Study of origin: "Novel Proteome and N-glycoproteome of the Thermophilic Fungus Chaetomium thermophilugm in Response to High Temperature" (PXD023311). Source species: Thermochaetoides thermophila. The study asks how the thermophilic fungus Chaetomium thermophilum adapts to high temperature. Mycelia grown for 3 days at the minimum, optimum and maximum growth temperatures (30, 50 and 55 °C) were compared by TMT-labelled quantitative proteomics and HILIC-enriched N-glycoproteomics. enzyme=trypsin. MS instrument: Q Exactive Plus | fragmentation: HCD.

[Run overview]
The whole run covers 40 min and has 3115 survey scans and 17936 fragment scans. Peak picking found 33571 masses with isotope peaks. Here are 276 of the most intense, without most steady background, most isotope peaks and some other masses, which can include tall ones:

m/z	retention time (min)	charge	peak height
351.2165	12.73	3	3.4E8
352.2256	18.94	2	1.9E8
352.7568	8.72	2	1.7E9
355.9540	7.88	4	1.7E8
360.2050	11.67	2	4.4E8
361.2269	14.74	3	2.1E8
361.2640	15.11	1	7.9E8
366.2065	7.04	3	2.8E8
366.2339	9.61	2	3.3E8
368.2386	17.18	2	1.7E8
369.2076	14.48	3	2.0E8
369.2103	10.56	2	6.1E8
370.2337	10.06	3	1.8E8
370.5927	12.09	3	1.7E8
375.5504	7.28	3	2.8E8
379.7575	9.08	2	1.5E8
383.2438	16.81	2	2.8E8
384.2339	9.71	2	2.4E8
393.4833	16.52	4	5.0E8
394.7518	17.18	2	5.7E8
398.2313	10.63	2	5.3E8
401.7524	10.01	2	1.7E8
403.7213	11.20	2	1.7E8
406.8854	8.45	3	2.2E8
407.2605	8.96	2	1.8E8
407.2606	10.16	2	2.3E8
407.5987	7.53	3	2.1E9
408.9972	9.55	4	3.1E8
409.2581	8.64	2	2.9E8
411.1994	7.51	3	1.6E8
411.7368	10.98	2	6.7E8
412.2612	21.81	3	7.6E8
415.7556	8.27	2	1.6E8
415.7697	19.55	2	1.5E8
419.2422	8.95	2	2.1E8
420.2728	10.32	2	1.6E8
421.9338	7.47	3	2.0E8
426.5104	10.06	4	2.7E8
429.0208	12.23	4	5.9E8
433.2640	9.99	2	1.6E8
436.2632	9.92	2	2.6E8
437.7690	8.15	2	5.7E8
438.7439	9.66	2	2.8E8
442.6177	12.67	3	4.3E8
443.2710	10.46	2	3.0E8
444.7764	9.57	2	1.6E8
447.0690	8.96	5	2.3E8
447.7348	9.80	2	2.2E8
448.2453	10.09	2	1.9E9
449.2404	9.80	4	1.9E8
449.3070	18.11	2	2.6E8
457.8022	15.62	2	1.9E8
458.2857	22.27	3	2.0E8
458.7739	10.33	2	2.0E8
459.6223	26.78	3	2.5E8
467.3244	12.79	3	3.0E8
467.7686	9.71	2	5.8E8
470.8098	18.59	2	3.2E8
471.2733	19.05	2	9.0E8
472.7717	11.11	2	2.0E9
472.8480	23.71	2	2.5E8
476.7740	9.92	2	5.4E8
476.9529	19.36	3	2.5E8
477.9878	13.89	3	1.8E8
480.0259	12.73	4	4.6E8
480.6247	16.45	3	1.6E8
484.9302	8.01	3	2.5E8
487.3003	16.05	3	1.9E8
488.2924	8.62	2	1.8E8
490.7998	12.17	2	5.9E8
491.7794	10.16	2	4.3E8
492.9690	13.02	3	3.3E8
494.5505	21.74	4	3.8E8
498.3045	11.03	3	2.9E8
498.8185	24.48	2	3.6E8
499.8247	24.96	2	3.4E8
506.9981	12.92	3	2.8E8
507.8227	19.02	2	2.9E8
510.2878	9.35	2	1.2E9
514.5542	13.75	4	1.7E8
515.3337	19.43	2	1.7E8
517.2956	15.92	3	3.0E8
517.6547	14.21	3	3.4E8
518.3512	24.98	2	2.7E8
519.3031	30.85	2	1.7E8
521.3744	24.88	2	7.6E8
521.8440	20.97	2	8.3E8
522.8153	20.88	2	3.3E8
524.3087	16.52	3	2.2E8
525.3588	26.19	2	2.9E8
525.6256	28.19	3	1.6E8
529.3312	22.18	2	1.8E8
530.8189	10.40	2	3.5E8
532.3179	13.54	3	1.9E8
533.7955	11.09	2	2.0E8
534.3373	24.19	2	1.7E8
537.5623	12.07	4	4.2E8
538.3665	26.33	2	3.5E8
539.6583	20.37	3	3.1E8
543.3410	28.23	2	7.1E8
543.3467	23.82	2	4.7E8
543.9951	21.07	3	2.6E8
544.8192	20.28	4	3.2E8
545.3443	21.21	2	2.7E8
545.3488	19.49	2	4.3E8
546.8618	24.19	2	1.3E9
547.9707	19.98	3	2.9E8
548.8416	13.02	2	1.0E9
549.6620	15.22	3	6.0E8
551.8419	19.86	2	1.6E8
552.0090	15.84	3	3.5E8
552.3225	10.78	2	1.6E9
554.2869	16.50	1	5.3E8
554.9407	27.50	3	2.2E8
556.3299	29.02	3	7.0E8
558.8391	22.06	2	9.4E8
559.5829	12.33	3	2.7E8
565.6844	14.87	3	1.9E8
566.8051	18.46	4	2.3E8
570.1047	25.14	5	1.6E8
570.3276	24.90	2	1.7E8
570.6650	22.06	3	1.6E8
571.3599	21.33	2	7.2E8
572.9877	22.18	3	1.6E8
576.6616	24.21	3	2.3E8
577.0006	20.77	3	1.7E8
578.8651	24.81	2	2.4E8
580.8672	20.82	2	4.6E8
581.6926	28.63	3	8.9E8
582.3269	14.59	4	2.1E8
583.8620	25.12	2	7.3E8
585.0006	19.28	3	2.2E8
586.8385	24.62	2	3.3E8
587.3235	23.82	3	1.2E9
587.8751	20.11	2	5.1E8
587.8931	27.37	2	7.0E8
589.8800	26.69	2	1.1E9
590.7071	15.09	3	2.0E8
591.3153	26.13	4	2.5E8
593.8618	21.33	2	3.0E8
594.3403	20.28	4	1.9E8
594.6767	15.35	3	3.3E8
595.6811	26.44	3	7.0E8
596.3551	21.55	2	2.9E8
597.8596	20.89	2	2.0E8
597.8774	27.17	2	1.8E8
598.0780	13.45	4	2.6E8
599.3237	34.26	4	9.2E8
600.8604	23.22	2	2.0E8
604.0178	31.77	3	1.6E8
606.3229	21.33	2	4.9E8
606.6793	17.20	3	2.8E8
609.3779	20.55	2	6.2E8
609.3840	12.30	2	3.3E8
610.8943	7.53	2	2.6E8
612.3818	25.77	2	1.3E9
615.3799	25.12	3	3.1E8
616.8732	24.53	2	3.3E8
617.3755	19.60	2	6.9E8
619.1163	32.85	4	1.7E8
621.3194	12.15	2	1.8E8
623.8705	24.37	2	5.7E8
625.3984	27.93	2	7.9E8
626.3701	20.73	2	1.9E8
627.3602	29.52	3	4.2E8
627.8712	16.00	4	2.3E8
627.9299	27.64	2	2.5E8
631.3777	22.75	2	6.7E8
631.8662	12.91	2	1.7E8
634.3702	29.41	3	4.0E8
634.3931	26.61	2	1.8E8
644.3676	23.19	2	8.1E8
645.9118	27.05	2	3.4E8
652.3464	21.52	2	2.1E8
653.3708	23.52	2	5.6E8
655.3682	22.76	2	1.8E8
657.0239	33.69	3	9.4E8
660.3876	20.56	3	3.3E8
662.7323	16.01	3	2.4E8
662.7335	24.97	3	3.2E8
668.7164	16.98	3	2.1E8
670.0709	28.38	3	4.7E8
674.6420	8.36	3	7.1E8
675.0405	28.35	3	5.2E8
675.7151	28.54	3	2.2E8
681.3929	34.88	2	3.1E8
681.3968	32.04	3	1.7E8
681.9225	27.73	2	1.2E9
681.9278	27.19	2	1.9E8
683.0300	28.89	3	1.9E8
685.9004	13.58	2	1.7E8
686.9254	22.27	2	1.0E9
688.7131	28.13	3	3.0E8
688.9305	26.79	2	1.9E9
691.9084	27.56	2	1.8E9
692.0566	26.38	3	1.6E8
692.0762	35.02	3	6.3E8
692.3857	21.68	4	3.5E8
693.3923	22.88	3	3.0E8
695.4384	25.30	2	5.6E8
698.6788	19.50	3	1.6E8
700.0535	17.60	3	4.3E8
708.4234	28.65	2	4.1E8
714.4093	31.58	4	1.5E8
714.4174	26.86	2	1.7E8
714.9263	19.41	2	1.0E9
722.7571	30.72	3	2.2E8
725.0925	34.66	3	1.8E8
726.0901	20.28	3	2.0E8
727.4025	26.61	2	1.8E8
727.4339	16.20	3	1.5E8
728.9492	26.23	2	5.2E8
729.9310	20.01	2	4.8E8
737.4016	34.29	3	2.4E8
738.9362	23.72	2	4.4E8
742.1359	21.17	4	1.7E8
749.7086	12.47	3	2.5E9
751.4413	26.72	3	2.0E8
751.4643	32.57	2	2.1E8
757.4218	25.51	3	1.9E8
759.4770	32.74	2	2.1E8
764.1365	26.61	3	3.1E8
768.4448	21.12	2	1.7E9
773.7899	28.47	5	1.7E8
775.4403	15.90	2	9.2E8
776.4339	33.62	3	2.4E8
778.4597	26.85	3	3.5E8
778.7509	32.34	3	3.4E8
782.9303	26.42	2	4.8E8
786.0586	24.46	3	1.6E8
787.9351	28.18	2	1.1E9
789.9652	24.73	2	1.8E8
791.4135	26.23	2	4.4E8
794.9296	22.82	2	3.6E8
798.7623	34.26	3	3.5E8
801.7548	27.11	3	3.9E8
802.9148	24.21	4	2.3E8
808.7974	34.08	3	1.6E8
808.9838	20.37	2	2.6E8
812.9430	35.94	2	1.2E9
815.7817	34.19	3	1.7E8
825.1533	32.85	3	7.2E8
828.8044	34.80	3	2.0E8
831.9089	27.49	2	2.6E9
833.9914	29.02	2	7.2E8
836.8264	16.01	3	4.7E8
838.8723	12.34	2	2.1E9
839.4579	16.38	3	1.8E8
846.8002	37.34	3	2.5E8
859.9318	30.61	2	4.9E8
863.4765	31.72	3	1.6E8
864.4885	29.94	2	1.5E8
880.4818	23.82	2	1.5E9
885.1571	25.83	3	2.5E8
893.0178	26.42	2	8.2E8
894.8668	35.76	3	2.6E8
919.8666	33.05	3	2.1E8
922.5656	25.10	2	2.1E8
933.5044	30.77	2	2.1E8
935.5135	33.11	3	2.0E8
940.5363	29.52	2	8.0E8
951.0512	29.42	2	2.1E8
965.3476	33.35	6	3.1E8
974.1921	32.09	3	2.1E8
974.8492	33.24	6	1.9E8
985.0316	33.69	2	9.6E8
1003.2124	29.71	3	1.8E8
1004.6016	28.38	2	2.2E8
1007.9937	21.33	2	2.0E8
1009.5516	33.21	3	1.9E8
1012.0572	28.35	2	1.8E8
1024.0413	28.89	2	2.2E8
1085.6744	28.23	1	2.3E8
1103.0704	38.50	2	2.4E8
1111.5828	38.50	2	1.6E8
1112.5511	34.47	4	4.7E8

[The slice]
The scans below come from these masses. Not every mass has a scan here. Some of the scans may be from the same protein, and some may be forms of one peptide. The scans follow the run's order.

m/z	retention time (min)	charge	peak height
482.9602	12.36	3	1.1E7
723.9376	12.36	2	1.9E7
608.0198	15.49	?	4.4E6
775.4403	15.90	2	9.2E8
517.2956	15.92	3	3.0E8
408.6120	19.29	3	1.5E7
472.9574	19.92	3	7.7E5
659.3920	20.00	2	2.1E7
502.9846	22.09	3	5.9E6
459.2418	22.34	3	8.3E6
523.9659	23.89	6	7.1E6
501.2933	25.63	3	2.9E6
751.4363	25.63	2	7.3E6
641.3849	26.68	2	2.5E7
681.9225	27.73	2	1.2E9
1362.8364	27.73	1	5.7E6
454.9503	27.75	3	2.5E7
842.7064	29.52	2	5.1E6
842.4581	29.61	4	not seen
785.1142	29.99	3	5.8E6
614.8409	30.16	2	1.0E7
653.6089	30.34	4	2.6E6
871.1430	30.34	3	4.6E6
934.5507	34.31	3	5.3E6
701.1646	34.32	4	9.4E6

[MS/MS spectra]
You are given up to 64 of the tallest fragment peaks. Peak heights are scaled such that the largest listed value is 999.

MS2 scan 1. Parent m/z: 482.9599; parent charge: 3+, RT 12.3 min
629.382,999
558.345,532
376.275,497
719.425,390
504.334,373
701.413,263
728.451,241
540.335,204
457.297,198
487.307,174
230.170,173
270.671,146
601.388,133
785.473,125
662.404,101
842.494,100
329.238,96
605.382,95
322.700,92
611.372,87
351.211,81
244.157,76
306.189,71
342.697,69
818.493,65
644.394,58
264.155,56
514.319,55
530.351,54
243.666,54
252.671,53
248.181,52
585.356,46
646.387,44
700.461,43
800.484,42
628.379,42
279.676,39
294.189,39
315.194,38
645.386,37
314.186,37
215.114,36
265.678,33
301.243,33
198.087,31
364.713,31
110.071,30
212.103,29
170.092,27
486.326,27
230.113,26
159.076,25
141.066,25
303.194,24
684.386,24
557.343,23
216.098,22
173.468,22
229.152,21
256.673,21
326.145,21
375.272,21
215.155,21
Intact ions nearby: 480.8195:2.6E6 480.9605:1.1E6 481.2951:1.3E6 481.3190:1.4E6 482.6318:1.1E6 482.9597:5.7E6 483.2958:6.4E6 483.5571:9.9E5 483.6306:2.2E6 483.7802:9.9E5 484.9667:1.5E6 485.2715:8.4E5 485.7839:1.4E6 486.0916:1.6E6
Candidate sequences: {"(tmt)-VQTAVGGTQK(tmt)": "99%"}
Source protein: ATP-dependent RNA helicase (CTHT_0033080, G0S5I5, Chaetomium thermophilum)
Peaks accounted for: b4 629.38, b3 558.35, y1 376.28, y5 719.43, y2 504.33, y5-H2O 701.41, b5 728.45, b3-H2O 540.34, b2 457.30, y2-NH3 487.31, intact tag 230.17, a4 601.39, b6 785.47, y4 662.40, b7 842.49, b1 329.24, y3 605.38, y4-H2O²⁺ 322.70, b4-H2O 611.37, y5-H2O²⁺ 351.21, y2-NH3²⁺ 244.16, y6 818.49, y4-H2O 644.39, a3 530.35, y2²⁺ 252.67, y6-H2O 800.48, y3-H2O²⁺ 294.19, a1 301.24, internal GGT-H2O 198.09, internal QT-H2O 212.10, y2-H2O 486.33, internal QT 230.11, internal GT 159.08, internal GT-H2O 141.07, y3²⁺ 303.19, internal GGT 216.10

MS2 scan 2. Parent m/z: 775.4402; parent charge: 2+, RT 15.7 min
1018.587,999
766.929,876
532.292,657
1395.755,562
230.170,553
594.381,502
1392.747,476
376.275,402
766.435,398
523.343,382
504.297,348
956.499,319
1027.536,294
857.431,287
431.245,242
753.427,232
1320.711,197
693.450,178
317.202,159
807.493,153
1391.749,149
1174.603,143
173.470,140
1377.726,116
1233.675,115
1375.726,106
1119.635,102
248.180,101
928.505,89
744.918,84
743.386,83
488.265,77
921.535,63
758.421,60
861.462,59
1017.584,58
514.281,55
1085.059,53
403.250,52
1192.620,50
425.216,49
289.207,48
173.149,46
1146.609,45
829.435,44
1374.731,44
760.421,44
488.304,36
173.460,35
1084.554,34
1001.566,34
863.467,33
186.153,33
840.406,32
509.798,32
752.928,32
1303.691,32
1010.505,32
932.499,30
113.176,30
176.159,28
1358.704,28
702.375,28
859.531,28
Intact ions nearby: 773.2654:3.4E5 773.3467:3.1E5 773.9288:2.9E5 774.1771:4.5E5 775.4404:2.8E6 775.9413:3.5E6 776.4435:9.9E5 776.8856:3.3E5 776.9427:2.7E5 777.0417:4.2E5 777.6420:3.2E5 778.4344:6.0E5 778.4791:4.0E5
Candidate sequences: {"(tmt)-SNTPNNVAFK(tmt)": "99%"}
Source protein: Mitochondrial outer membrane protein porin (CTHT_0063120, G0SEB1, Chaetomium thermophilum)
Peaks accounted for: y7 1018.59, parent-NH3²⁺ 766.93, b3 532.29, intact tag 230.17, y3 594.38, y1 376.28, parent-H2O²⁺ 766.44, y2 523.34, a3 504.30, b7 956.50, b8 1027.54, b6 857.43, b2 431.25, y4 693.45, b1 317.20, y5 807.49, b9 1174.60, y9 1233.68, y8 1119.64, a7 928.51, b5 743.39, y6 921.54, b3-H2O 514.28, a2 403.25, internal PNNV 425.22, a1 289.21, a9 1146.61, a6 829.44, y7-NH3 1001.57, b6-NH3 840.41, y7²⁺ 509.80, b8-NH3 1010.51

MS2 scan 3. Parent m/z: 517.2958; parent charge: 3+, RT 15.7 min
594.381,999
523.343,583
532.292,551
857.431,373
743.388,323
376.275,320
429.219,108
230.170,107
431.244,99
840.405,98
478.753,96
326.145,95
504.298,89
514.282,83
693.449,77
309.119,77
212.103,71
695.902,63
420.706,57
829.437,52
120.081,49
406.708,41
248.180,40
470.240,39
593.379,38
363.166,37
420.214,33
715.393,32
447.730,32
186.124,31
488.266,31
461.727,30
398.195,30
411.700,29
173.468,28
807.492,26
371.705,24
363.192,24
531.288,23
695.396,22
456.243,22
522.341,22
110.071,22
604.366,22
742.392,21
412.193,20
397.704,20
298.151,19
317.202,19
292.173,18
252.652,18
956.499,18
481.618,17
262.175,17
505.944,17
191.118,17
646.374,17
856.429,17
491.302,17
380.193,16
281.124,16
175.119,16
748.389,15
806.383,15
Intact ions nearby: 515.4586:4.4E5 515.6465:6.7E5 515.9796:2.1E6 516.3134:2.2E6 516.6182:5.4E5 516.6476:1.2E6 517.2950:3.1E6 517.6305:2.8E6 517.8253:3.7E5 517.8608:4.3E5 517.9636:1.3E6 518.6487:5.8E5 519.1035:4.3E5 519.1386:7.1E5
The same neutral mass as scan 2, at another charge and at about the same time. The peaks in common include scan 2's b5, b6, b7, y1, y2, y3, y4 and y5.
Candidate sequences: {"(tmt)-SNTPNNVAFK(tmt)": "99%"}
Source protein: Mitochondrial outer membrane protein porin (CTHT_0063120, G0SEB1, Chaetomium thermophilum)
Peaks accounted for: y3 594.38, y2 523.34, b3 532.29, b6 857.43, b5 743.39, y1 376.28, intact tag 230.17, b2 431.24, b6-NH3 840.41, internal PNN 326.15, a3 504.30, b3-H2O 514.28, y4 693.45, internal PN 212.10, a6 829.44, imm(F) 120.08, a5 715.39, y5 807.49, b1 317.20, b7 956.50, y2²⁺ 262.18

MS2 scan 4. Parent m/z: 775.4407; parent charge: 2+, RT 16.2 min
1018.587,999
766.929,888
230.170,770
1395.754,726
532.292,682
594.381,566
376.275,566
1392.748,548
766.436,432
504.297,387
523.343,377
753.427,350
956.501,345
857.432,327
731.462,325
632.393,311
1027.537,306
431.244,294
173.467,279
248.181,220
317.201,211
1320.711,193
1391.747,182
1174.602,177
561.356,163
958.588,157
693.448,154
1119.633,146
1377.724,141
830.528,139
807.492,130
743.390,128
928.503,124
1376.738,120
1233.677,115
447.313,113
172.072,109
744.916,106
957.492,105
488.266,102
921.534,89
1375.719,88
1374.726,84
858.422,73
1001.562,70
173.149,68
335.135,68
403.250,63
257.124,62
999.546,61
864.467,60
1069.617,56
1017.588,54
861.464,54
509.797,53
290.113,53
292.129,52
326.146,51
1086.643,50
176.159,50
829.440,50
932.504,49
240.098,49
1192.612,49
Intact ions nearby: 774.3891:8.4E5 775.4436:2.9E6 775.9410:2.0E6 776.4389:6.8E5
Same precursor as scan 2. Recurring here: scan 2's y3, y4, y5, y6, y7, y7²⁺, y8 and y9.
Candidate sequences: {"(tmt)-SNTPNNVAFK(tmt)": "99%"}
Source protein: Mitochondrial outer membrane protein porin (CTHT_0063120, G0SEB1, Chaetomium thermophilum)
Peaks accounted for: y7 1018.59, parent-NH3²⁺ 766.93, intact tag 230.17, b3 532.29, y3 594.38, y1 376.28, parent-H2O²⁺ 766.44, a3 504.30, y2 523.34, b7 956.50, b6 857.43, b8 1027.54, b2 431.24, b1 317.20, b9 1174.60, y4 693.45, y8 1119.63, y5 807.49, b5 743.39, a7 928.50, y9 1233.68, y6 921.53, y7-NH3 1001.56, a2 403.25, a8 999.55, y7²⁺ 509.80, internal PNN 326.15, a6 829.44

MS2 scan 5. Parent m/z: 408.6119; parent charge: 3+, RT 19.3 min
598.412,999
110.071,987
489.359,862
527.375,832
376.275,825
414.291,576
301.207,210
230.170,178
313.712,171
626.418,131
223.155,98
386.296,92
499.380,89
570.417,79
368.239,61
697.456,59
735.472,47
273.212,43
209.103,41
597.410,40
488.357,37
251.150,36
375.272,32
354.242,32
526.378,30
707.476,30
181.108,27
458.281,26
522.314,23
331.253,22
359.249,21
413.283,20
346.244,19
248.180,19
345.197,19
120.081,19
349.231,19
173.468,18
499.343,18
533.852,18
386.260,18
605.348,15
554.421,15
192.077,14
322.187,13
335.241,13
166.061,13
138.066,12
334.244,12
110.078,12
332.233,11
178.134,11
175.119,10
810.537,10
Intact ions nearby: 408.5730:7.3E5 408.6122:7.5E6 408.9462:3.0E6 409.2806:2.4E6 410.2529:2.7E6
Candidate sequences: {"(tmt)-ALLAHIK(tmt)": "99%"}
Source protein: Uncharacterized protein (CTHT_0037280, G0S7X0, Chaetomium thermophilum)
Peaks accounted for: b4 598.41, imm(H) 110.07, y2 489.36, b3 527.38, y1 376.28, b2 414.29, b1 301.21, intact tag 230.17, y3²⁺ 313.71, y3 626.42, internal HI-CO 223.16, a2 386.30, a3 499.38, a4 570.42, b5²⁺ 368.24, y4 697.46, b5 735.47, a1 273.21, internal AH 209.10, internal HI 251.15, a5 707.48, internal AH-CO 181.11, y1-NH3 359.25, y4²⁺ 349.23, internal LAH 322.19, y5 810.54

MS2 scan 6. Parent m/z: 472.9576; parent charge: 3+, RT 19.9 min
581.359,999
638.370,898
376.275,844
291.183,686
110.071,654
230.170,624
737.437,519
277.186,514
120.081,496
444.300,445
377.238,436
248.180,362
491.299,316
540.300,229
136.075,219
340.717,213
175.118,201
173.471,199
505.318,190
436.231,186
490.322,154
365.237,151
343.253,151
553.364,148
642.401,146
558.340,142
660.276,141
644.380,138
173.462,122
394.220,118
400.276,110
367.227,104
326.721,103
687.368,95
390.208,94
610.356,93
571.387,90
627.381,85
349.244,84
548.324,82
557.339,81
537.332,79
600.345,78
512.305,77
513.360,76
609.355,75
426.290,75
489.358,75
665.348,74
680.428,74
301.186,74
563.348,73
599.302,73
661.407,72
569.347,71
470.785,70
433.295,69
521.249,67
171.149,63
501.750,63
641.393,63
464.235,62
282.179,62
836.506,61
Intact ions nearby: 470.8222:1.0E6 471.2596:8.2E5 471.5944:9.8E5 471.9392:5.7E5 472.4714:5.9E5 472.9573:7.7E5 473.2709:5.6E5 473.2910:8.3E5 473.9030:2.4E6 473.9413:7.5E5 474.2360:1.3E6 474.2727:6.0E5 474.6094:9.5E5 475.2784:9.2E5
Candidate sequences: {"(tmt)-ITHVVFDK(tmt)": "99%"}
Source protein: P-type Cu(+) transporter (CTHT_0059110, G0SD65, Chaetomium thermophilum)
Peaks accounted for: b3 581.36, y3 638.37, y1 376.28, b3²⁺ 291.18, imm(H) 110.07, intact tag 230.17, y4 737.44, imm(F) 120.08, b2 444.30, y2 491.30, b4²⁺ 340.72, b1 343.25, a3 553.36, b2-H2O 426.29, b4 680.43, b3-H2O 563.35, b3-H2O²⁺ 282.18, y5 836.51

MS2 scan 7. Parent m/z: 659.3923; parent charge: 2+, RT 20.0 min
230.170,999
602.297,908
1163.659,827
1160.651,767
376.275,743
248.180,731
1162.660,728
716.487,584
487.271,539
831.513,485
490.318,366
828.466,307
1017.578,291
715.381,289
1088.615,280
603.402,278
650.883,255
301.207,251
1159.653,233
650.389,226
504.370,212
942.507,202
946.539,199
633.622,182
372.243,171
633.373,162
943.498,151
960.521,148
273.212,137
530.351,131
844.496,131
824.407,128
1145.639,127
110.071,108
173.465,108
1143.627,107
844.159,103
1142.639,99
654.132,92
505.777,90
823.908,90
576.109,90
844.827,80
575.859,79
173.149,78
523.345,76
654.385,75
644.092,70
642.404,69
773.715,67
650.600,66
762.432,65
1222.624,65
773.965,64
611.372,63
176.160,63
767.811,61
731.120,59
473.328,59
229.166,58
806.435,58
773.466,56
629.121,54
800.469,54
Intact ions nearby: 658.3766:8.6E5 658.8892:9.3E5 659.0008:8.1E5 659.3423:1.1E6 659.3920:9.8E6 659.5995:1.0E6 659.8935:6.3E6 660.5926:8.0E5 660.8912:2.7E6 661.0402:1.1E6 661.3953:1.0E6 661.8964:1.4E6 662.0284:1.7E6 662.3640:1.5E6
Candidate sequences: {"(tmt)-AAN(deam)DLLNK(tmt)": "99%"}
Source protein: Mitochondrial outer membrane protein porin (CTHT_0063120, G0SEB1, Chaetomium thermophilum)
Peaks accounted for: intact tag 230.17, b4 602.30, y1 376.28, y4 716.49, b3 487.27, y5 831.51, y2 490.32, b6 828.47, y7 1017.58, b5 715.38, y3 603.40, parent-NH3²⁺ 650.88, b1 301.21, parent-H2O²⁺ 650.39, b7 942.51, y6 946.54, b2 372.24, a1 273.21, a6 800.47

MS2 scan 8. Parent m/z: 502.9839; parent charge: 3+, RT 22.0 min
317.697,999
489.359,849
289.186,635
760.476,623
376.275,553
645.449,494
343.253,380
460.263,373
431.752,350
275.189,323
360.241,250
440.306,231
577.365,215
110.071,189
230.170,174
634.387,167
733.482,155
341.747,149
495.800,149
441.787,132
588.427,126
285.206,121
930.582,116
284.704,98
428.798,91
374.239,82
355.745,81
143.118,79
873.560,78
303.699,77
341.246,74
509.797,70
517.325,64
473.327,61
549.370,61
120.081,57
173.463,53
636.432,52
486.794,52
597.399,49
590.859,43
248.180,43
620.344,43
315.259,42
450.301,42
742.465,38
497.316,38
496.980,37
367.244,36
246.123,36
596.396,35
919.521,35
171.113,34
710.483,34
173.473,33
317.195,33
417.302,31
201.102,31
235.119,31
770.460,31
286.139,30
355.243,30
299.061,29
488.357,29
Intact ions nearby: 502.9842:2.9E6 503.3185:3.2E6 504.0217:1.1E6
Candidate sequences: {"(tmt)-LPHGIDGVLK(tmt)": "99%"}
Source protein: Cyclin dependent-like protein (CTHT_0002560, G0RZD3, Chaetomium thermophilum)
Peaks accounted for: b4²⁺ 317.70, y2 489.36, b3²⁺ 289.19, y5 760.48, y1 376.28, y4 645.45, b1 343.25, b7²⁺ 460.26, b6²⁺ 431.75, b2 440.31, b3 577.37, imm(H) 110.07, intact tag 230.17, b4 634.39, y3 588.43, y7 930.58, b5²⁺ 374.24, internal GI-CO 143.12, y6 873.56, b8²⁺ 509.80, a3 549.37, a1 315.26, y5-H2O 742.47, parent-H2O³⁺+i 497.32, parent-H2O³⁺ 496.98, b7 919.52, internal GI 171.11, internal PH 235.12, internal GID 286.14

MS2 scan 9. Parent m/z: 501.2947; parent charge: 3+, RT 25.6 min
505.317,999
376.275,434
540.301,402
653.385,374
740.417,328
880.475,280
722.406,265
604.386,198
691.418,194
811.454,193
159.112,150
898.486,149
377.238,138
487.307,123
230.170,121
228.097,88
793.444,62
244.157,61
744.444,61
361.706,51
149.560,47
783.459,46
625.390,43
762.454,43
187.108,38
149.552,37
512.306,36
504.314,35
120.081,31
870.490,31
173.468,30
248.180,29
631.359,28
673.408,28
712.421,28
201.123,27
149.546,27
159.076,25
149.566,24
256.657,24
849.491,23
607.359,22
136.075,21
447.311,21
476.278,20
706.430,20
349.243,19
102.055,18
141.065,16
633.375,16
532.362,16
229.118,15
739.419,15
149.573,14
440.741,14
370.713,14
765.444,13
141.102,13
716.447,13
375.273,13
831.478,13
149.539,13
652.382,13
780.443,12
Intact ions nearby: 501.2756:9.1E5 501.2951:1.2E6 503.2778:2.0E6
Candidate sequences: {"(tmt)-FYLSASVEK(tmt)": "99%"}
Source protein: Putative 2 iron, 2 sulfur cluster binding protein (CTHT_0047550, G0S9X8, Chaetomium thermophilum)
Peaks accounted for: y2 505.32, y1 376.28, b2 540.30, b3 653.39, b4 740.42, b6-H2O 880.48, b4-H2O 722.41, y3 604.39, y4 691.42, b5 811.45, internal SV-CO 159.11, b6 898.49, b1 377.24, y2-H2O 487.31, intact tag 230.17, b5-H2O 793.44, y2-H2O²⁺ 244.16, y5-H2O 744.44, a5 783.46, a3 625.39, y5 762.45, internal SV 187.11, a2 512.31, imm(F) 120.08, a6 870.49, y4-H2O 673.41, a4 712.42, internal LS 201.12, internal SA 159.08, y6 849.49, imm(Y) 136.08, a1 349.24, imm(E) 102.06, internal SA-H2O 141.07, internal VE 229.12, y6-H2O 831.48

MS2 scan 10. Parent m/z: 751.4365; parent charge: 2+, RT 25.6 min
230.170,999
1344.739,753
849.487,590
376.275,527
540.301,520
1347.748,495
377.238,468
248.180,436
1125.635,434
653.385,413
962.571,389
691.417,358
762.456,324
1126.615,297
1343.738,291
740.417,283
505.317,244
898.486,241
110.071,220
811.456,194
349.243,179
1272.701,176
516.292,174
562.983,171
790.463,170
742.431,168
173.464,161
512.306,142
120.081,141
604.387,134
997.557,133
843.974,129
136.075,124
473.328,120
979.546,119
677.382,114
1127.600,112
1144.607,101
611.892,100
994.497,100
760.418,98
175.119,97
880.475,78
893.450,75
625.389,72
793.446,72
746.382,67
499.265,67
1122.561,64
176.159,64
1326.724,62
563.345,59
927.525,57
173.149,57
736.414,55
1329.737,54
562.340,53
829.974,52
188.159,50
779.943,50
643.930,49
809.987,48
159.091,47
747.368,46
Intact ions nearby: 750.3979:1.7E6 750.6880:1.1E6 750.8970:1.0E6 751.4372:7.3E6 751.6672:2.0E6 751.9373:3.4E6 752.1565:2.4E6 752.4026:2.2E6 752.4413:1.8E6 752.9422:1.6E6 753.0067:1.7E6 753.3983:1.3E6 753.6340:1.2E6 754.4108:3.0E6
The same neutral mass as scan 9, at another charge and at about the same time. Recurring here: that scan's b5, b6, y1, y2, y3, y4, y5 and y6.
Candidate sequences: {"(tmt)-FYLSASVEK(tmt)": "99%"}
Source protein: Putative 2 iron, 2 sulfur cluster binding protein (CTHT_0047550, G0S9X8, Chaetomium thermophilum)
Peaks accounted for: intact tag 230.17, y6 849.49, y1 376.28, b2 540.30, b1 377.24, y8 1125.64, b3 653.39, y7 962.57, y4 691.42, y5 762.46, b4 740.42, y2 505.32, b6 898.49, b5 811.46, a1 349.24, parent-H2O²⁺ 742.43, a2 512.31, imm(F) 120.08, y3 604.39, b7 997.56, imm(Y) 136.08, b7-H2O 979.55, b6-H2O 880.48, a3 625.39, b5-H2O 793.45

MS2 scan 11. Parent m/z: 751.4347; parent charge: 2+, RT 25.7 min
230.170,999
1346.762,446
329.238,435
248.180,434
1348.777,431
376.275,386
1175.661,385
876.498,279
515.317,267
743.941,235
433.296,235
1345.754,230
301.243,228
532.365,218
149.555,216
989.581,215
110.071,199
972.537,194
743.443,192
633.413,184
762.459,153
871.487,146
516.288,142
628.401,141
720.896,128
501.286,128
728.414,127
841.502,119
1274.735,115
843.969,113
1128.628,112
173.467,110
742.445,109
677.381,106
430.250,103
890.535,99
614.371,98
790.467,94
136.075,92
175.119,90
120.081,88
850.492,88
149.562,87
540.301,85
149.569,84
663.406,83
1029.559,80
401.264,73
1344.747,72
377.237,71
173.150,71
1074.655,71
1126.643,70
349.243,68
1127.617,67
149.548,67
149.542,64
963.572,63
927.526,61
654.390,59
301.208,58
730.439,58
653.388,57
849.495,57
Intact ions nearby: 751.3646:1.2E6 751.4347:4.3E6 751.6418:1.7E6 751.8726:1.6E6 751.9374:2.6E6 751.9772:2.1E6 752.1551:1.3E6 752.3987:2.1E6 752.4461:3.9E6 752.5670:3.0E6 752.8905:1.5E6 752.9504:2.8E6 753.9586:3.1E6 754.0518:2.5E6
Same precursor as scan 10 and at about the same time. Shared peaks include scan 10's b1, b2, b3, y1, y5 and y6.
Candidate sequences: {"(tmt)-FYLSASVEK(tmt)": "90%"}
Source protein: Putative 2 iron, 2 sulfur cluster binding protein (CTHT_0047550, G0S9X8, Chaetomium thermophilum)
Peaks accounted for: intact tag 230.17, y1 376.28, y5 762.46, parent-H2O²⁺ 742.45, imm(Y) 136.08, imm(F) 120.08, b2 540.30, b1 377.24, a1 349.24, b3 653.39, y6 849.50

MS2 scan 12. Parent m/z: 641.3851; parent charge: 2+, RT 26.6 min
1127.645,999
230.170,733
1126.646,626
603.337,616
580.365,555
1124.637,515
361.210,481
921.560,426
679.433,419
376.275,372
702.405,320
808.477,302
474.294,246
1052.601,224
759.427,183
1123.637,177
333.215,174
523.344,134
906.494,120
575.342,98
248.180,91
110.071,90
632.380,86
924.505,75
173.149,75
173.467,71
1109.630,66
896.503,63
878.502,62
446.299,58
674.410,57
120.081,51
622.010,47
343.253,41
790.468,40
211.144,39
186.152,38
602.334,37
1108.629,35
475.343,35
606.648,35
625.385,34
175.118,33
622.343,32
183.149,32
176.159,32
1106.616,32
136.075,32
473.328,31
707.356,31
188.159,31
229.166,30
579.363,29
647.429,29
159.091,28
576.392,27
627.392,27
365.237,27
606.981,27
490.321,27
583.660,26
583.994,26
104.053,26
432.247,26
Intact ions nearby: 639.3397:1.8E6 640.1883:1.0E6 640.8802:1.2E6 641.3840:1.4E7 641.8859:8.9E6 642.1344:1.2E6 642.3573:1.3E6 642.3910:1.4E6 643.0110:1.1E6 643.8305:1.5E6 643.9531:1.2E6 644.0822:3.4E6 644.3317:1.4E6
Candidate sequences: {"(tmt)-MLEVGFK(tmt)": "99%"}
Source protein: ATP-dependent RNA helicase (CTHT_0033080, G0S5I5, Chaetomium thermophilum)
Peaks accounted for: intact tag 230.17, b3 603.34, y3 580.37, b1 361.21, y6 921.56, y4 679.43, y1 376.28, b4 702.41, y5 808.48, b2 474.29, b5 759.43, a1 333.22, y2 523.34, b6 906.49, a3 575.34, parent-H2O²⁺ 632.38, a6 878.50, a2 446.30, a4 674.41, imm(F) 120.08, y5-H2O 790.47, imm(M) 104.05
Probably mixed in: (tmt)-LPAGGVGDMVM(ox)ATVK(tmt) (3+, m/z 640.69): y2 475.34, y3 576.39, b5 625.39, y4 647.43, b8 896.50

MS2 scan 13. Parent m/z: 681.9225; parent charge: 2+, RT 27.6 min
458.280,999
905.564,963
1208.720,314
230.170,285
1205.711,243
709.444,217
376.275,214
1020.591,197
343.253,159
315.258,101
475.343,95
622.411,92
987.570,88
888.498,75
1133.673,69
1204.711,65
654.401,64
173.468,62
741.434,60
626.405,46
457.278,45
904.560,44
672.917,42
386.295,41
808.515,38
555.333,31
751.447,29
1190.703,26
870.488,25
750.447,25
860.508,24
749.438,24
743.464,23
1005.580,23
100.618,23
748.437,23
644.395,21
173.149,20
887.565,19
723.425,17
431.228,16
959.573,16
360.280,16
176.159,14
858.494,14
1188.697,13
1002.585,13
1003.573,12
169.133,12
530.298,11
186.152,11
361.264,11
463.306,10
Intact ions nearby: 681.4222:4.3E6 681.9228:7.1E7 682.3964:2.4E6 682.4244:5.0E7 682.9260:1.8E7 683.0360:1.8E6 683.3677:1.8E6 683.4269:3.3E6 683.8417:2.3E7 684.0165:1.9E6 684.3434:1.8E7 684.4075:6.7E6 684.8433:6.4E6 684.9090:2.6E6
Candidate sequences: {"(tmt)-LDPVSFVK(tmt)": "99%"}
Source protein: Mitochondrial outer membrane protein porin (CTHT_0063120, G0SEB1, Chaetomium thermophilum)
Peaks accounted for: b2 458.28, y6 905.56, intact tag 230.17, y4 709.44, y1 376.28, y7 1020.59, b1 343.25, a1 315.26, y2 475.34, y3 622.41, b7 987.57, b6 888.50, b4 654.40, b5 741.43, a4 626.41, parent-H2O²⁺ 672.92, y5 808.52, b3 555.33, b6-H2O 870.49, a6 860.51, b5-H2O 723.43, internal PVSF 431.23, a7 959.57, y7-H2O 1002.59, y7-NH3 1003.57, internal PVSFV 530.30

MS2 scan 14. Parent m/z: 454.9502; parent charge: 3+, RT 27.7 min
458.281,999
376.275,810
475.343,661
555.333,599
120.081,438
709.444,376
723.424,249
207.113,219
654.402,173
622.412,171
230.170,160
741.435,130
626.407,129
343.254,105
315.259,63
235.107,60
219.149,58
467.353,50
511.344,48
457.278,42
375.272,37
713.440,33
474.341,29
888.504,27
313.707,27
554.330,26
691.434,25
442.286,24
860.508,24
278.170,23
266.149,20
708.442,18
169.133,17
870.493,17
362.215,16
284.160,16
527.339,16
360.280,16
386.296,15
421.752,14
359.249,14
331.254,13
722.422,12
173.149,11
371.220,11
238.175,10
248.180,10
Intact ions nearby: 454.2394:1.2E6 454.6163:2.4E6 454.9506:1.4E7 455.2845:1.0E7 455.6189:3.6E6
Same neutral mass as scan 13, in a different charge state and at about the same time. Shared peaks include that scan's b3, b4, b5, b6, y1, y2, y3 and y4.
Candidate sequences: {"(tmt)-LDPVSFVK(tmt)": "99%"}
Source protein: Mitochondrial outer membrane protein porin (CTHT_0063120, G0SEB1, Chaetomium thermophilum)
Peaks accounted for: b2 458.28, y1 376.28, y2 475.34, b3 555.33, imm(F) 120.08, y4 709.44, b5-H2O 723.42, internal SF-CO 207.11, b4 654.40, y3 622.41, intact tag 230.17, b5 741.44, a4 626.41, b1 343.25, a1 315.26, internal SF 235.11, a5 713.44, b6 888.50, y4-H2O 691.43, a6 860.51, internal PVS-H2O 266.15, b6-H2O 870.49, internal PVS 284.16, a3 527.34, y1-NH3 359.25, y2²⁺ 238.18

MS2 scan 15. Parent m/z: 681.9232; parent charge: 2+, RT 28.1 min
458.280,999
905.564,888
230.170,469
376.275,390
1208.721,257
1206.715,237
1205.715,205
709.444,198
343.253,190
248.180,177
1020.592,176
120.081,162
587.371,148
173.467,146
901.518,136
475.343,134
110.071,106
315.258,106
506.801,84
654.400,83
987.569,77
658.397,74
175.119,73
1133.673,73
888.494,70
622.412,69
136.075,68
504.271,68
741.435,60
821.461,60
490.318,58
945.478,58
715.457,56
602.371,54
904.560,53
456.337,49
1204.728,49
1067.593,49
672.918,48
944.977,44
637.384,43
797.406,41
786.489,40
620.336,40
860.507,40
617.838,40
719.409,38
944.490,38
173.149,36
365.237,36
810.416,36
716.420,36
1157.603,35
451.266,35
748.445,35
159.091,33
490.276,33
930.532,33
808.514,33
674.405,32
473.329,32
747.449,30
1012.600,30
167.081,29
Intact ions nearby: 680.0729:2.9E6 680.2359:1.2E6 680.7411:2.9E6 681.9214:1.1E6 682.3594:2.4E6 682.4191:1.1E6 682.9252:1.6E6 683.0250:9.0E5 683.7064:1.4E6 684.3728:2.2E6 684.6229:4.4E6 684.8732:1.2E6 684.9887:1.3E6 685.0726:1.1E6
The same precursor as scan 13. The peaks in common include that scan's b7, y1, y2, y3, y4, y5, y6 and y7.
Candidate sequences: {"(tmt)-LDPVSFVK(tmt)": "99%"}
Source protein: Mitochondrial outer membrane protein porin (CTHT_0063120, G0SEB1, Chaetomium thermophilum)
Peaks accounted for: b2 458.28, y6 905.56, intact tag 230.17, y1 376.28, y4 709.44, b1 343.25, y7 1020.59, imm(F) 120.08, y2 475.34, a1 315.26, b4 654.40, b7 987.57, b6 888.49, y3 622.41, b5 741.44, parent-H2O²⁺ 672.92, a6 860.51, y5 808.51

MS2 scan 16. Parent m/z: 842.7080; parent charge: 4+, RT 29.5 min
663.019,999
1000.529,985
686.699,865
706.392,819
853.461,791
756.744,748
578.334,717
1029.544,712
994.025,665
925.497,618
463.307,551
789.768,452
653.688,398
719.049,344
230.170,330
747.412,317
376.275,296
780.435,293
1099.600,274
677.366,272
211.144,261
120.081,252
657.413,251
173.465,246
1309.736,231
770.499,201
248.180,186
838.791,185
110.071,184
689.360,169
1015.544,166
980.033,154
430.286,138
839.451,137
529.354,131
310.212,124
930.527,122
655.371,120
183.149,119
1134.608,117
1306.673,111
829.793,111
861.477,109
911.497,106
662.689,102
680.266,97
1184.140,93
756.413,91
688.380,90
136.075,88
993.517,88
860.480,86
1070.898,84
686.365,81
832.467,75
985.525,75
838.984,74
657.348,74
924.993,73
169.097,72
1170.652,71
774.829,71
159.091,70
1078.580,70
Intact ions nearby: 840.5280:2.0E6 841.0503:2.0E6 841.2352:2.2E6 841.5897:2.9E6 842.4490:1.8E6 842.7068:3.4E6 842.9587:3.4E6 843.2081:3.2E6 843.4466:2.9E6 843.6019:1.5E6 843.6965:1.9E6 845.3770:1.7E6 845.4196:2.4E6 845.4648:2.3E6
Candidate sequences: {"(tmt)-TVVQLC(cam)FGGDK(tmt)GEHAPLVFFQDSK(tmt) picked at isotope +1": "99%"}
Source protein: Cyclin dependent-like protein (CTHT_0002560, G0RZD3, Chaetomium thermophilum)
Peaks accounted for: b14³⁺ 663.02, y6 1000.53, b15³⁺ 686.70, y4 706.39, y5 853.46, b17³⁺ 756.74, y3 578.33, b15²⁺ 1029.54, b14²⁺ 994.03, b13²⁺ 925.50, y2 463.31, b18³⁺ 789.77, b16³⁺ 719.05, intact tag 230.17, y1 376.28, y7 1099.60, internal PL 211.14, imm(F) 120.08, b4 657.41, y9 1309.74, b5 770.50, b19³⁺ 838.79, imm(H) 110.07, y4-NH3 689.36, b2 430.29, b3 529.35, internal PLV 310.21, b6 930.53, y9²⁺ 655.37, internal PL-CO 183.15, b8 1134.61, b10 1306.67, b18²⁺ 1184.14, y4-H2O 688.38, b11²⁺ 832.47, internal AP 169.10

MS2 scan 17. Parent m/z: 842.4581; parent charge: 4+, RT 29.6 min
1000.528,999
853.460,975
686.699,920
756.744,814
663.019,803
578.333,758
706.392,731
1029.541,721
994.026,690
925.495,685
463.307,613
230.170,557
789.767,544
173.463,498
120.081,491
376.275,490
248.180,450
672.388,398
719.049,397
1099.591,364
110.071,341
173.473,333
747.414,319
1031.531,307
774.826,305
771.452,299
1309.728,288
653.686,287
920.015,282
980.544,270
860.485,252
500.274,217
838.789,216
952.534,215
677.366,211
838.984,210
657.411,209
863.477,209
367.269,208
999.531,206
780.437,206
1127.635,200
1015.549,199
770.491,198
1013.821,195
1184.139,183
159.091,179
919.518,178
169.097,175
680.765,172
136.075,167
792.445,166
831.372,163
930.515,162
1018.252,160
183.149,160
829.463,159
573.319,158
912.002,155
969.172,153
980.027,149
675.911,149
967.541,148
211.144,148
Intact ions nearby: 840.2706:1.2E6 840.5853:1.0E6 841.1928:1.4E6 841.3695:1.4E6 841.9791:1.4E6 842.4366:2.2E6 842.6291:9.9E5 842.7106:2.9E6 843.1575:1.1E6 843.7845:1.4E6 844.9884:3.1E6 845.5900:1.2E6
Candidate sequences: {"(tmt)-TVVQLC(cam)FGGDK(tmt)GEHAPLVFFQDSK(tmt)": "99%"}
Source protein: Cyclin dependent-like protein (CTHT_0002560, G0RZD3, Chaetomium thermophilum)
Peaks accounted for: y6 1000.53, y5 853.46, b15³⁺ 686.70, b17³⁺ 756.74, b14³⁺ 663.02, y3 578.33, y4 706.39, b15²⁺ 1029.54, b14²⁺ 994.03, b13²⁺ 925.50, y2 463.31, intact tag 230.17, b18³⁺ 789.77, imm(F) 120.08, y1 376.28, b16³⁺ 719.05, y7 1099.59, imm(H) 110.07, y9 1309.73, b19³⁺ 838.79, b4 657.41, b5 770.49, b18²⁺ 1184.14, internal AP 169.10, internal PL-CO 183.15, internal PL 211.14

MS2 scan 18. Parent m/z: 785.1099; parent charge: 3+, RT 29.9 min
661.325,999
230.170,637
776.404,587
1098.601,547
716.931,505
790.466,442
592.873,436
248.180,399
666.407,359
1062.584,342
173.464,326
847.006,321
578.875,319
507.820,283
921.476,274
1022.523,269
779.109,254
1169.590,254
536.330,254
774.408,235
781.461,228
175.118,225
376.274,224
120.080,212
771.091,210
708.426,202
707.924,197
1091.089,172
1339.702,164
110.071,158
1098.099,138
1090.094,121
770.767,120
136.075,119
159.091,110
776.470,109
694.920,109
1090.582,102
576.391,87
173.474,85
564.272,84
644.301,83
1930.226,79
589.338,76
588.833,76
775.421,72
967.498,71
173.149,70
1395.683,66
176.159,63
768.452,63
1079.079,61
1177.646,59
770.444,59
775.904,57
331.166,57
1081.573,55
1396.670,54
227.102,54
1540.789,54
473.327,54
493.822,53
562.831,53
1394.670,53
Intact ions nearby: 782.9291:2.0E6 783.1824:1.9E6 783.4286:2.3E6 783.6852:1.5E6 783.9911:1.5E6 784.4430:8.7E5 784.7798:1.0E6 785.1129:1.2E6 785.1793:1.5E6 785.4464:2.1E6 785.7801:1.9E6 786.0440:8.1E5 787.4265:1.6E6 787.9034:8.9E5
Candidate sequences: {"(tmt)-GLK(tmt)AE(cam)GIFTFLPSSQSR": "70%"}
Source protein: Mitochondrial outer membrane protein porin (CTHT_0063120, G0SEB1, Chaetomium thermophilum), if the peptide is right
Peaks accounted for: y6 661.33, intact tag 230.17, b9²⁺ 716.93, b10²⁺ 790.47, b7²⁺ 592.87, b8²⁺ 666.41, b11²⁺ 847.01, b5²⁺ 507.82, y8 921.48, y9 1022.52, parent-H2O³⁺ 779.11, y10 1169.59, b6²⁺ 536.33, y7 774.41, b10-H2O²⁺ 781.46, y1 175.12, imm(F) 120.08, b9-H2O²⁺+i 708.43, b9-H2O²⁺ 707.92, y12 1339.70, y5 564.27, y6-NH3 644.30, y6²⁺ 331.17

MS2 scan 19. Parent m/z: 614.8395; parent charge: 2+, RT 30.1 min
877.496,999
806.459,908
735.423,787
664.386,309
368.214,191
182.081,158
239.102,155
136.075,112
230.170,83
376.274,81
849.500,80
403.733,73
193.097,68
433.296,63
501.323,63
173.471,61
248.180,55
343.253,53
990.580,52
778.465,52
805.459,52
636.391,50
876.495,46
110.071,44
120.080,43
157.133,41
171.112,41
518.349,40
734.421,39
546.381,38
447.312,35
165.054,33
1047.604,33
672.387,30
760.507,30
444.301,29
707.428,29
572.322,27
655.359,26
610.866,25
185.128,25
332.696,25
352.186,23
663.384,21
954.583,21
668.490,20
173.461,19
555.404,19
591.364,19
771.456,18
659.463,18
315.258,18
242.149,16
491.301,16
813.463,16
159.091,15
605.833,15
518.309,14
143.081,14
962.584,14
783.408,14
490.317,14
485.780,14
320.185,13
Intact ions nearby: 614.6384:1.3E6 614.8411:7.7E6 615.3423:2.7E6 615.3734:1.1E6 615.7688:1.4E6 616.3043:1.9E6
Candidate sequences: {"(tmt)-ITGYAAAIGY": "99%"}
Source protein: Mitochondrial outer membrane protein porin (CTHT_0063120, G0SEB1, Chaetomium thermophilum)
Peaks accounted for: b7 877.50, b6 806.46, b5 735.42, b4 664.39, y1 182.08, y2 239.10, imm(Y) 136.08, intact tag 230.17, a7 849.50, b3 501.32, b1 343.25, b8 990.58, a6 778.47, a4 636.39, internal AI-CO 157.13, internal IG 171.11, b9 1047.60, b2 444.30, a5 707.43, internal AI 185.13, y3 352.19, a1 315.26, internal AIG 242.15, parent-H2O²⁺ 605.83, internal AA 143.08, a8 962.58

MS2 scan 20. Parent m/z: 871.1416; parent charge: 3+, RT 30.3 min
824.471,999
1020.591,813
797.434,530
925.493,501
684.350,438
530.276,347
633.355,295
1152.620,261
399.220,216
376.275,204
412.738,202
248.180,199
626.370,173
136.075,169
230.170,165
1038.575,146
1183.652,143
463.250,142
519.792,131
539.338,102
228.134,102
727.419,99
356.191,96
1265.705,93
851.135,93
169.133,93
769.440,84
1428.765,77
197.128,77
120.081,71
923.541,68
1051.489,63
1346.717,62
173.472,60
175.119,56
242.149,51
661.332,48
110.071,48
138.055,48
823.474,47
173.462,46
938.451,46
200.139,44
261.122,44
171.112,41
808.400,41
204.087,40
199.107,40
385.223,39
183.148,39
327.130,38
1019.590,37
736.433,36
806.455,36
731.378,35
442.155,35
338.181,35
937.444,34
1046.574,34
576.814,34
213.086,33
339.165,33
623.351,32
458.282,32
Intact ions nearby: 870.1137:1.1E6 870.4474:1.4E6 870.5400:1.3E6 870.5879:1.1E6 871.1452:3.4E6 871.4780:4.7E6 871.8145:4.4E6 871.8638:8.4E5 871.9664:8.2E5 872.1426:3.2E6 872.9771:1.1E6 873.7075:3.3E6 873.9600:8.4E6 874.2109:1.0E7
Candidate sequences: {"(tmt)-ANDPGIQINIYYPVPTSYK(tmt)": "99%"}
Source protein: lytic cellulose monooxygenase (C4-dehydrogenating) (CTHT_0007530, G0RYQ6, Chaetomium thermophilum)
Peaks accounted for: y5 824.47, y7 1020.59, b6 797.43, b7 925.49, b5 684.35, b3 530.28, b9 1152.62, y1 376.28, y5²⁺ 412.74, y3 626.37, imm(Y) 136.08, intact tag 230.17, b8 1038.58, y8 1183.65, y2 539.34, internal IN 228.13, y4 727.42, internal QIN 356.19, b10 1265.71, internal PV-CO 169.13, a6 769.44, b11 1428.77, internal PV 197.13, y6 923.54, y9 1346.72, internal IQ 242.15, internal IN-CO 200.14, internal YP 261.12, internal GI 171.11, internal PT 199.11, internal YY 327.13, y5-H2O 806.46, internal DP 213.09, internal PGIQIN 623.35

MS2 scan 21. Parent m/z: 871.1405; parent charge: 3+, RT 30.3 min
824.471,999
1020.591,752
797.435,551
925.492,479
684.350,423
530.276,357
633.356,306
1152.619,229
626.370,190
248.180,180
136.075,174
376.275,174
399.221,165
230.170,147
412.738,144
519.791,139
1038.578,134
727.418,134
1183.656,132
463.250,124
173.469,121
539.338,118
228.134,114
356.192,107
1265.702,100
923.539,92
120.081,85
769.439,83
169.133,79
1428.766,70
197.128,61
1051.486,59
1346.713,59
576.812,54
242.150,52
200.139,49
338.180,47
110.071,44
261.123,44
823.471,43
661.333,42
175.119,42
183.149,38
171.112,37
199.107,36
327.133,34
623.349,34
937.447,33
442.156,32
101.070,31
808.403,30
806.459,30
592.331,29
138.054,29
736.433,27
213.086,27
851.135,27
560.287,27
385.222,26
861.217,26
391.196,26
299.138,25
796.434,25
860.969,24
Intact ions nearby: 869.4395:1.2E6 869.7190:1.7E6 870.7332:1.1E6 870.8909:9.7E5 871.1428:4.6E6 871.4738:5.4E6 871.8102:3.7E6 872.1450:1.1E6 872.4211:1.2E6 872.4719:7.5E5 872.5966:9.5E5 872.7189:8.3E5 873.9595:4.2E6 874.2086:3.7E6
Same precursor as scan 20 and at about the same time. Recurring here: scan 20's y3, y4, y5, y5²⁺, y6, y7, y8 and y9.
Candidate sequences: {"(tmt)-ANDPGIQINIYYPVPTSYK(tmt)": "99%"}
Source protein: lytic cellulose monooxygenase (C4-dehydrogenating) (CTHT_0007530, G0RYQ6, Chaetomium thermophilum)
Peaks accounted for: y5 824.47, y7 1020.59, b6 797.44, b7 925.49, b5 684.35, b3 530.28, b9 1152.62, y3 626.37, imm(Y) 136.08, y1 376.28, intact tag 230.17, y5²⁺ 412.74, b8 1038.58, y4 727.42, y8 1183.66, y2 539.34, internal IN 228.13, internal QIN 356.19, b10 1265.70, y6 923.54, a6 769.44, internal PV-CO 169.13, b11 1428.77, internal PV 197.13, y9 1346.71, internal IQ 242.15, internal IN-CO 200.14, internal YP 261.12, internal GI 171.11, internal PT 199.11, internal YY 327.13, internal PGIQIN 623.35, imm(Q) 101.07, y5-H2O 806.46, y8²⁺ 592.33, internal DP 213.09, internal NIY 391.20, internal YY-CO 299.14

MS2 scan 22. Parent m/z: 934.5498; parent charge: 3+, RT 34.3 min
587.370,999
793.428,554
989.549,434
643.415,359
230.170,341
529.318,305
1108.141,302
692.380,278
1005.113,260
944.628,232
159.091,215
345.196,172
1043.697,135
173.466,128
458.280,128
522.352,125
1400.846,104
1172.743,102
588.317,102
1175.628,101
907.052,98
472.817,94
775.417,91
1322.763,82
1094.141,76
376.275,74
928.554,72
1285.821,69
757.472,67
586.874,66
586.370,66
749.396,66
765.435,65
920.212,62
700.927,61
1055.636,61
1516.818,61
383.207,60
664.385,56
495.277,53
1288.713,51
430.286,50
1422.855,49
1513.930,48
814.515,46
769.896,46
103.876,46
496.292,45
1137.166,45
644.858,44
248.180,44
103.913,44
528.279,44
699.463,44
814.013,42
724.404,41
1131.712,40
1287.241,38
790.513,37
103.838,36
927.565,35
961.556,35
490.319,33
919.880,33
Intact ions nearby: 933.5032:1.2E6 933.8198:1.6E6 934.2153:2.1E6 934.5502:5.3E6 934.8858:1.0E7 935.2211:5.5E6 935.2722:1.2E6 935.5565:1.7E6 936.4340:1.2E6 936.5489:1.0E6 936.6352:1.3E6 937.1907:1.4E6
Candidate sequences: {"(tmt)-DLAYTPVWLLDLEVK(tmt)PGGK(tmt)": "99%"}
Source protein: Pirin-like protein (CTHT_0004730, G0RXY5, Chaetomium thermophilum)
Peaks accounted for: y4 587.37, b5 793.43, b7 989.55, y8²⁺ 643.42, intact tag 230.17, b3 529.32, b15²⁺ 1108.14, b4 692.38, y14²⁺ 1005.11, y5 944.63, imm(W) 159.09, b1 345.20, y6 1043.70, b2 458.28, y6²⁺ 522.35, y9 1400.85, y7 1172.74, b8 1175.63, y12²⁺ 907.05, y5²⁺ 472.82, b5-H2O 775.42, y1 376.28, parent-H2O³⁺ 928.55, y8 1285.82, y10²⁺ 757.47, y7²⁺ 586.87, a5 765.44, y9²⁺ 700.93, y15²⁺ 1055.64, b11 1516.82, internal PVW 383.21, a4 664.39, b9 1288.71, a2 430.29, y10 1513.93, y11²⁺+i 814.52, internal PVWL 496.29, y16²⁺ 1137.17, internal WLLD 528.28, internal LEVK(tmt) 699.46, y11²⁺ 814.01, internal PVWLLD 724.40, a7 961.56, y3 490.32

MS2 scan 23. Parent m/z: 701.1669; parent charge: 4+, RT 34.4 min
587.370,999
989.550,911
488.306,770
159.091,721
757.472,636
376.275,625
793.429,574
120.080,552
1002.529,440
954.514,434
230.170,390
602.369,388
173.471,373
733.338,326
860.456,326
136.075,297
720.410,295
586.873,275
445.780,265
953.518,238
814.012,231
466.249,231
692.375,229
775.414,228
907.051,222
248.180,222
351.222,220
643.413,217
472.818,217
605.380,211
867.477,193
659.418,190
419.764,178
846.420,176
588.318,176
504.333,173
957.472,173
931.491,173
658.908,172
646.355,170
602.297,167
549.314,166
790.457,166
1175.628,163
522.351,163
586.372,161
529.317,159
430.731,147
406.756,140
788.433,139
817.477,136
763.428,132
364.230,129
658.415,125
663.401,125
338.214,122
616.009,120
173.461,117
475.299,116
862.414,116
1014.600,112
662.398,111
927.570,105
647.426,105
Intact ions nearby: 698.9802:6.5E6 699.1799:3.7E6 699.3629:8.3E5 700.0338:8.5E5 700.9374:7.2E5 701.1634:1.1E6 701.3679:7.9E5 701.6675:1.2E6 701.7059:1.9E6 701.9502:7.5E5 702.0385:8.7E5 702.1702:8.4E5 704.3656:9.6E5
Same neutral mass as scan 22, in a different charge state and at about the same time. Recurring here: that scan's y4, y5²⁺, y6²⁺, y7²⁺, y8²⁺, y10²⁺, y11²⁺ and y12²⁺.
Candidate sequences: {"(tmt)-DLAYTPVWLLDLEVK(tmt)PGGK(tmt)": "99%"}
Source protein: Pirin-like protein (CTHT_0004730, G0RXY5, Chaetomium thermophilum)
Peaks accounted for: y4 587.37, b7 989.55, imm(W) 159.09, y10²⁺ 757.47, y1 376.28, b5 793.43, intact tag 230.17, imm(Y) 136.08, y7²⁺ 586.87, y11²⁺ 814.01, b4 692.38, b5-H2O 775.41, y12²⁺ 907.05, y8²⁺ 643.41, y5²⁺ 472.82, b8 1175.63, y6²⁺ 522.35, internal EVK(tmt) 586.37, b3 529.32

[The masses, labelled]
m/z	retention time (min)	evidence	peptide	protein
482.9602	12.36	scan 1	(tmt)-VQTAVGGTQK(tmt)	ATP-dependent RNA helicase (G0S5I5)
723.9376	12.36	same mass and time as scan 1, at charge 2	(tmt)-VQTAVGGTQK(tmt)	ATP-dependent RNA helicase (G0S5I5)
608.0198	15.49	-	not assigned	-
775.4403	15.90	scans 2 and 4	(tmt)-SNTPNNVAFK(tmt)	Mitochondrial outer membrane protein porin (G0SEB1)
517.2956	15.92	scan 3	(tmt)-SNTPNNVAFK(tmt)	Mitochondrial outer membrane protein porin (G0SEB1)
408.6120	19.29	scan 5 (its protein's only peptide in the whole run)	(tmt)-ALLAHIK(tmt)	Uncharacterized protein (G0S7X0) (rests on one peptide)
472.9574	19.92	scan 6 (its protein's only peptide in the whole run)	(tmt)-ITHVVFDK(tmt)	P-type Cu(+) transporter (G0SD65) (rests on one peptide)
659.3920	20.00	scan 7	(tmt)-AAN(deam)DLLNK(tmt)	Mitochondrial outer membrane protein porin (G0SEB1)
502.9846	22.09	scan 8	(tmt)-LPHGIDGVLK(tmt)	Cyclin dependent-like protein (G0RZD3)
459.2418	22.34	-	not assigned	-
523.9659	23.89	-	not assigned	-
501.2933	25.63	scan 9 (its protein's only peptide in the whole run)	(tmt)-FYLSASVEK(tmt)	Putative 2 iron, 2 sulfur cluster binding protein (G0S9X8) (rests on one peptide)
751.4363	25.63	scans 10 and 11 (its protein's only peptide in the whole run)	(tmt)-FYLSASVEK(tmt)	Putative 2 iron, 2 sulfur cluster binding protein (G0S9X8) (rests on one peptide)
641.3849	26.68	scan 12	(tmt)-MLEVGFK(tmt)	ATP-dependent RNA helicase (G0S5I5)
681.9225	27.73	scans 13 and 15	(tmt)-LDPVSFVK(tmt)	Mitochondrial outer membrane protein porin (G0SEB1)
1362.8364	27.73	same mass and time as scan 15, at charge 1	(tmt)-LDPVSFVK(tmt)	Mitochondrial outer membrane protein porin (G0SEB1)
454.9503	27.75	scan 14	(tmt)-LDPVSFVK(tmt)	Mitochondrial outer membrane protein porin (G0SEB1)
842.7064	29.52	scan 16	(tmt)-TVVQLC(cam)FGGDK(tmt)GEHAPLVFFQDSK(tmt) picked at isotope +1	Cyclin dependent-like protein (G0RZD3)
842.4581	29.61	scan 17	(tmt)-TVVQLC(cam)FGGDK(tmt)GEHAPLVFFQDSK(tmt)	Cyclin dependent-like protein (G0RZD3)
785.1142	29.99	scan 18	(tmt)-GLK(tmt)AE(cam)GIFTFLPSSQSR (uncertain)	Mitochondrial outer membrane protein porin (G0SEB1), if the peptide is right
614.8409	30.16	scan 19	(tmt)-ITGYAAAIGY	Mitochondrial outer membrane protein porin (G0SEB1)
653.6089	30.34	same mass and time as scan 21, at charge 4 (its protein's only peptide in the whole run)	(tmt)-ANDPGIQINIYYPVPTSYK(tmt)	lytic cellulose monooxygenase (C4-dehydrogenating) (G0RYQ6) (rests on one peptide)
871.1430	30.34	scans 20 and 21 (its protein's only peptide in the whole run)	(tmt)-ANDPGIQINIYYPVPTSYK(tmt)	lytic cellulose monooxygenase (C4-dehydrogenating) (G0RYQ6) (rests on one peptide)
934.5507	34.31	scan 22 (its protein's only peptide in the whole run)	(tmt)-DLAYTPVWLLDLEVK(tmt)PGGK(tmt)	Pirin-like protein (G0RXY5) (rests on one peptide)
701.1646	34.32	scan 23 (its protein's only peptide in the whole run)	(tmt)-DLAYTPVWLLDLEVK(tmt)PGGK(tmt)	Pirin-like protein (G0RXY5) (rests on one peptide)

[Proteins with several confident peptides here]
- Scans 1 and 12: 2 peptides of ATP-dependent RNA helicase (CTHT_0033080, G0S5I5, Chaetomium thermophilum). These scans cover residues 190-199 and 248-254 of its 632 residues.
- Scans 2, 3, 4, 7, 13, 14, 15 and 19: 4 peptides of Mitochondrial outer membrane protein porin (CTHT_0063120, G0SEB1, Chaetomium thermophilum). These scans cover residues 12-19, 33-42, 162-171 and 227-234 of its 283 residues. Scan 18 may belong here too.
- Scans 8, 16 and 17: 2 peptides of Cyclin dependent-like protein (CTHT_0002560, G0RZD3, Chaetomium thermophilum). These scans cover residues 1101-1124 and 1554-1563 of its 1576 residues.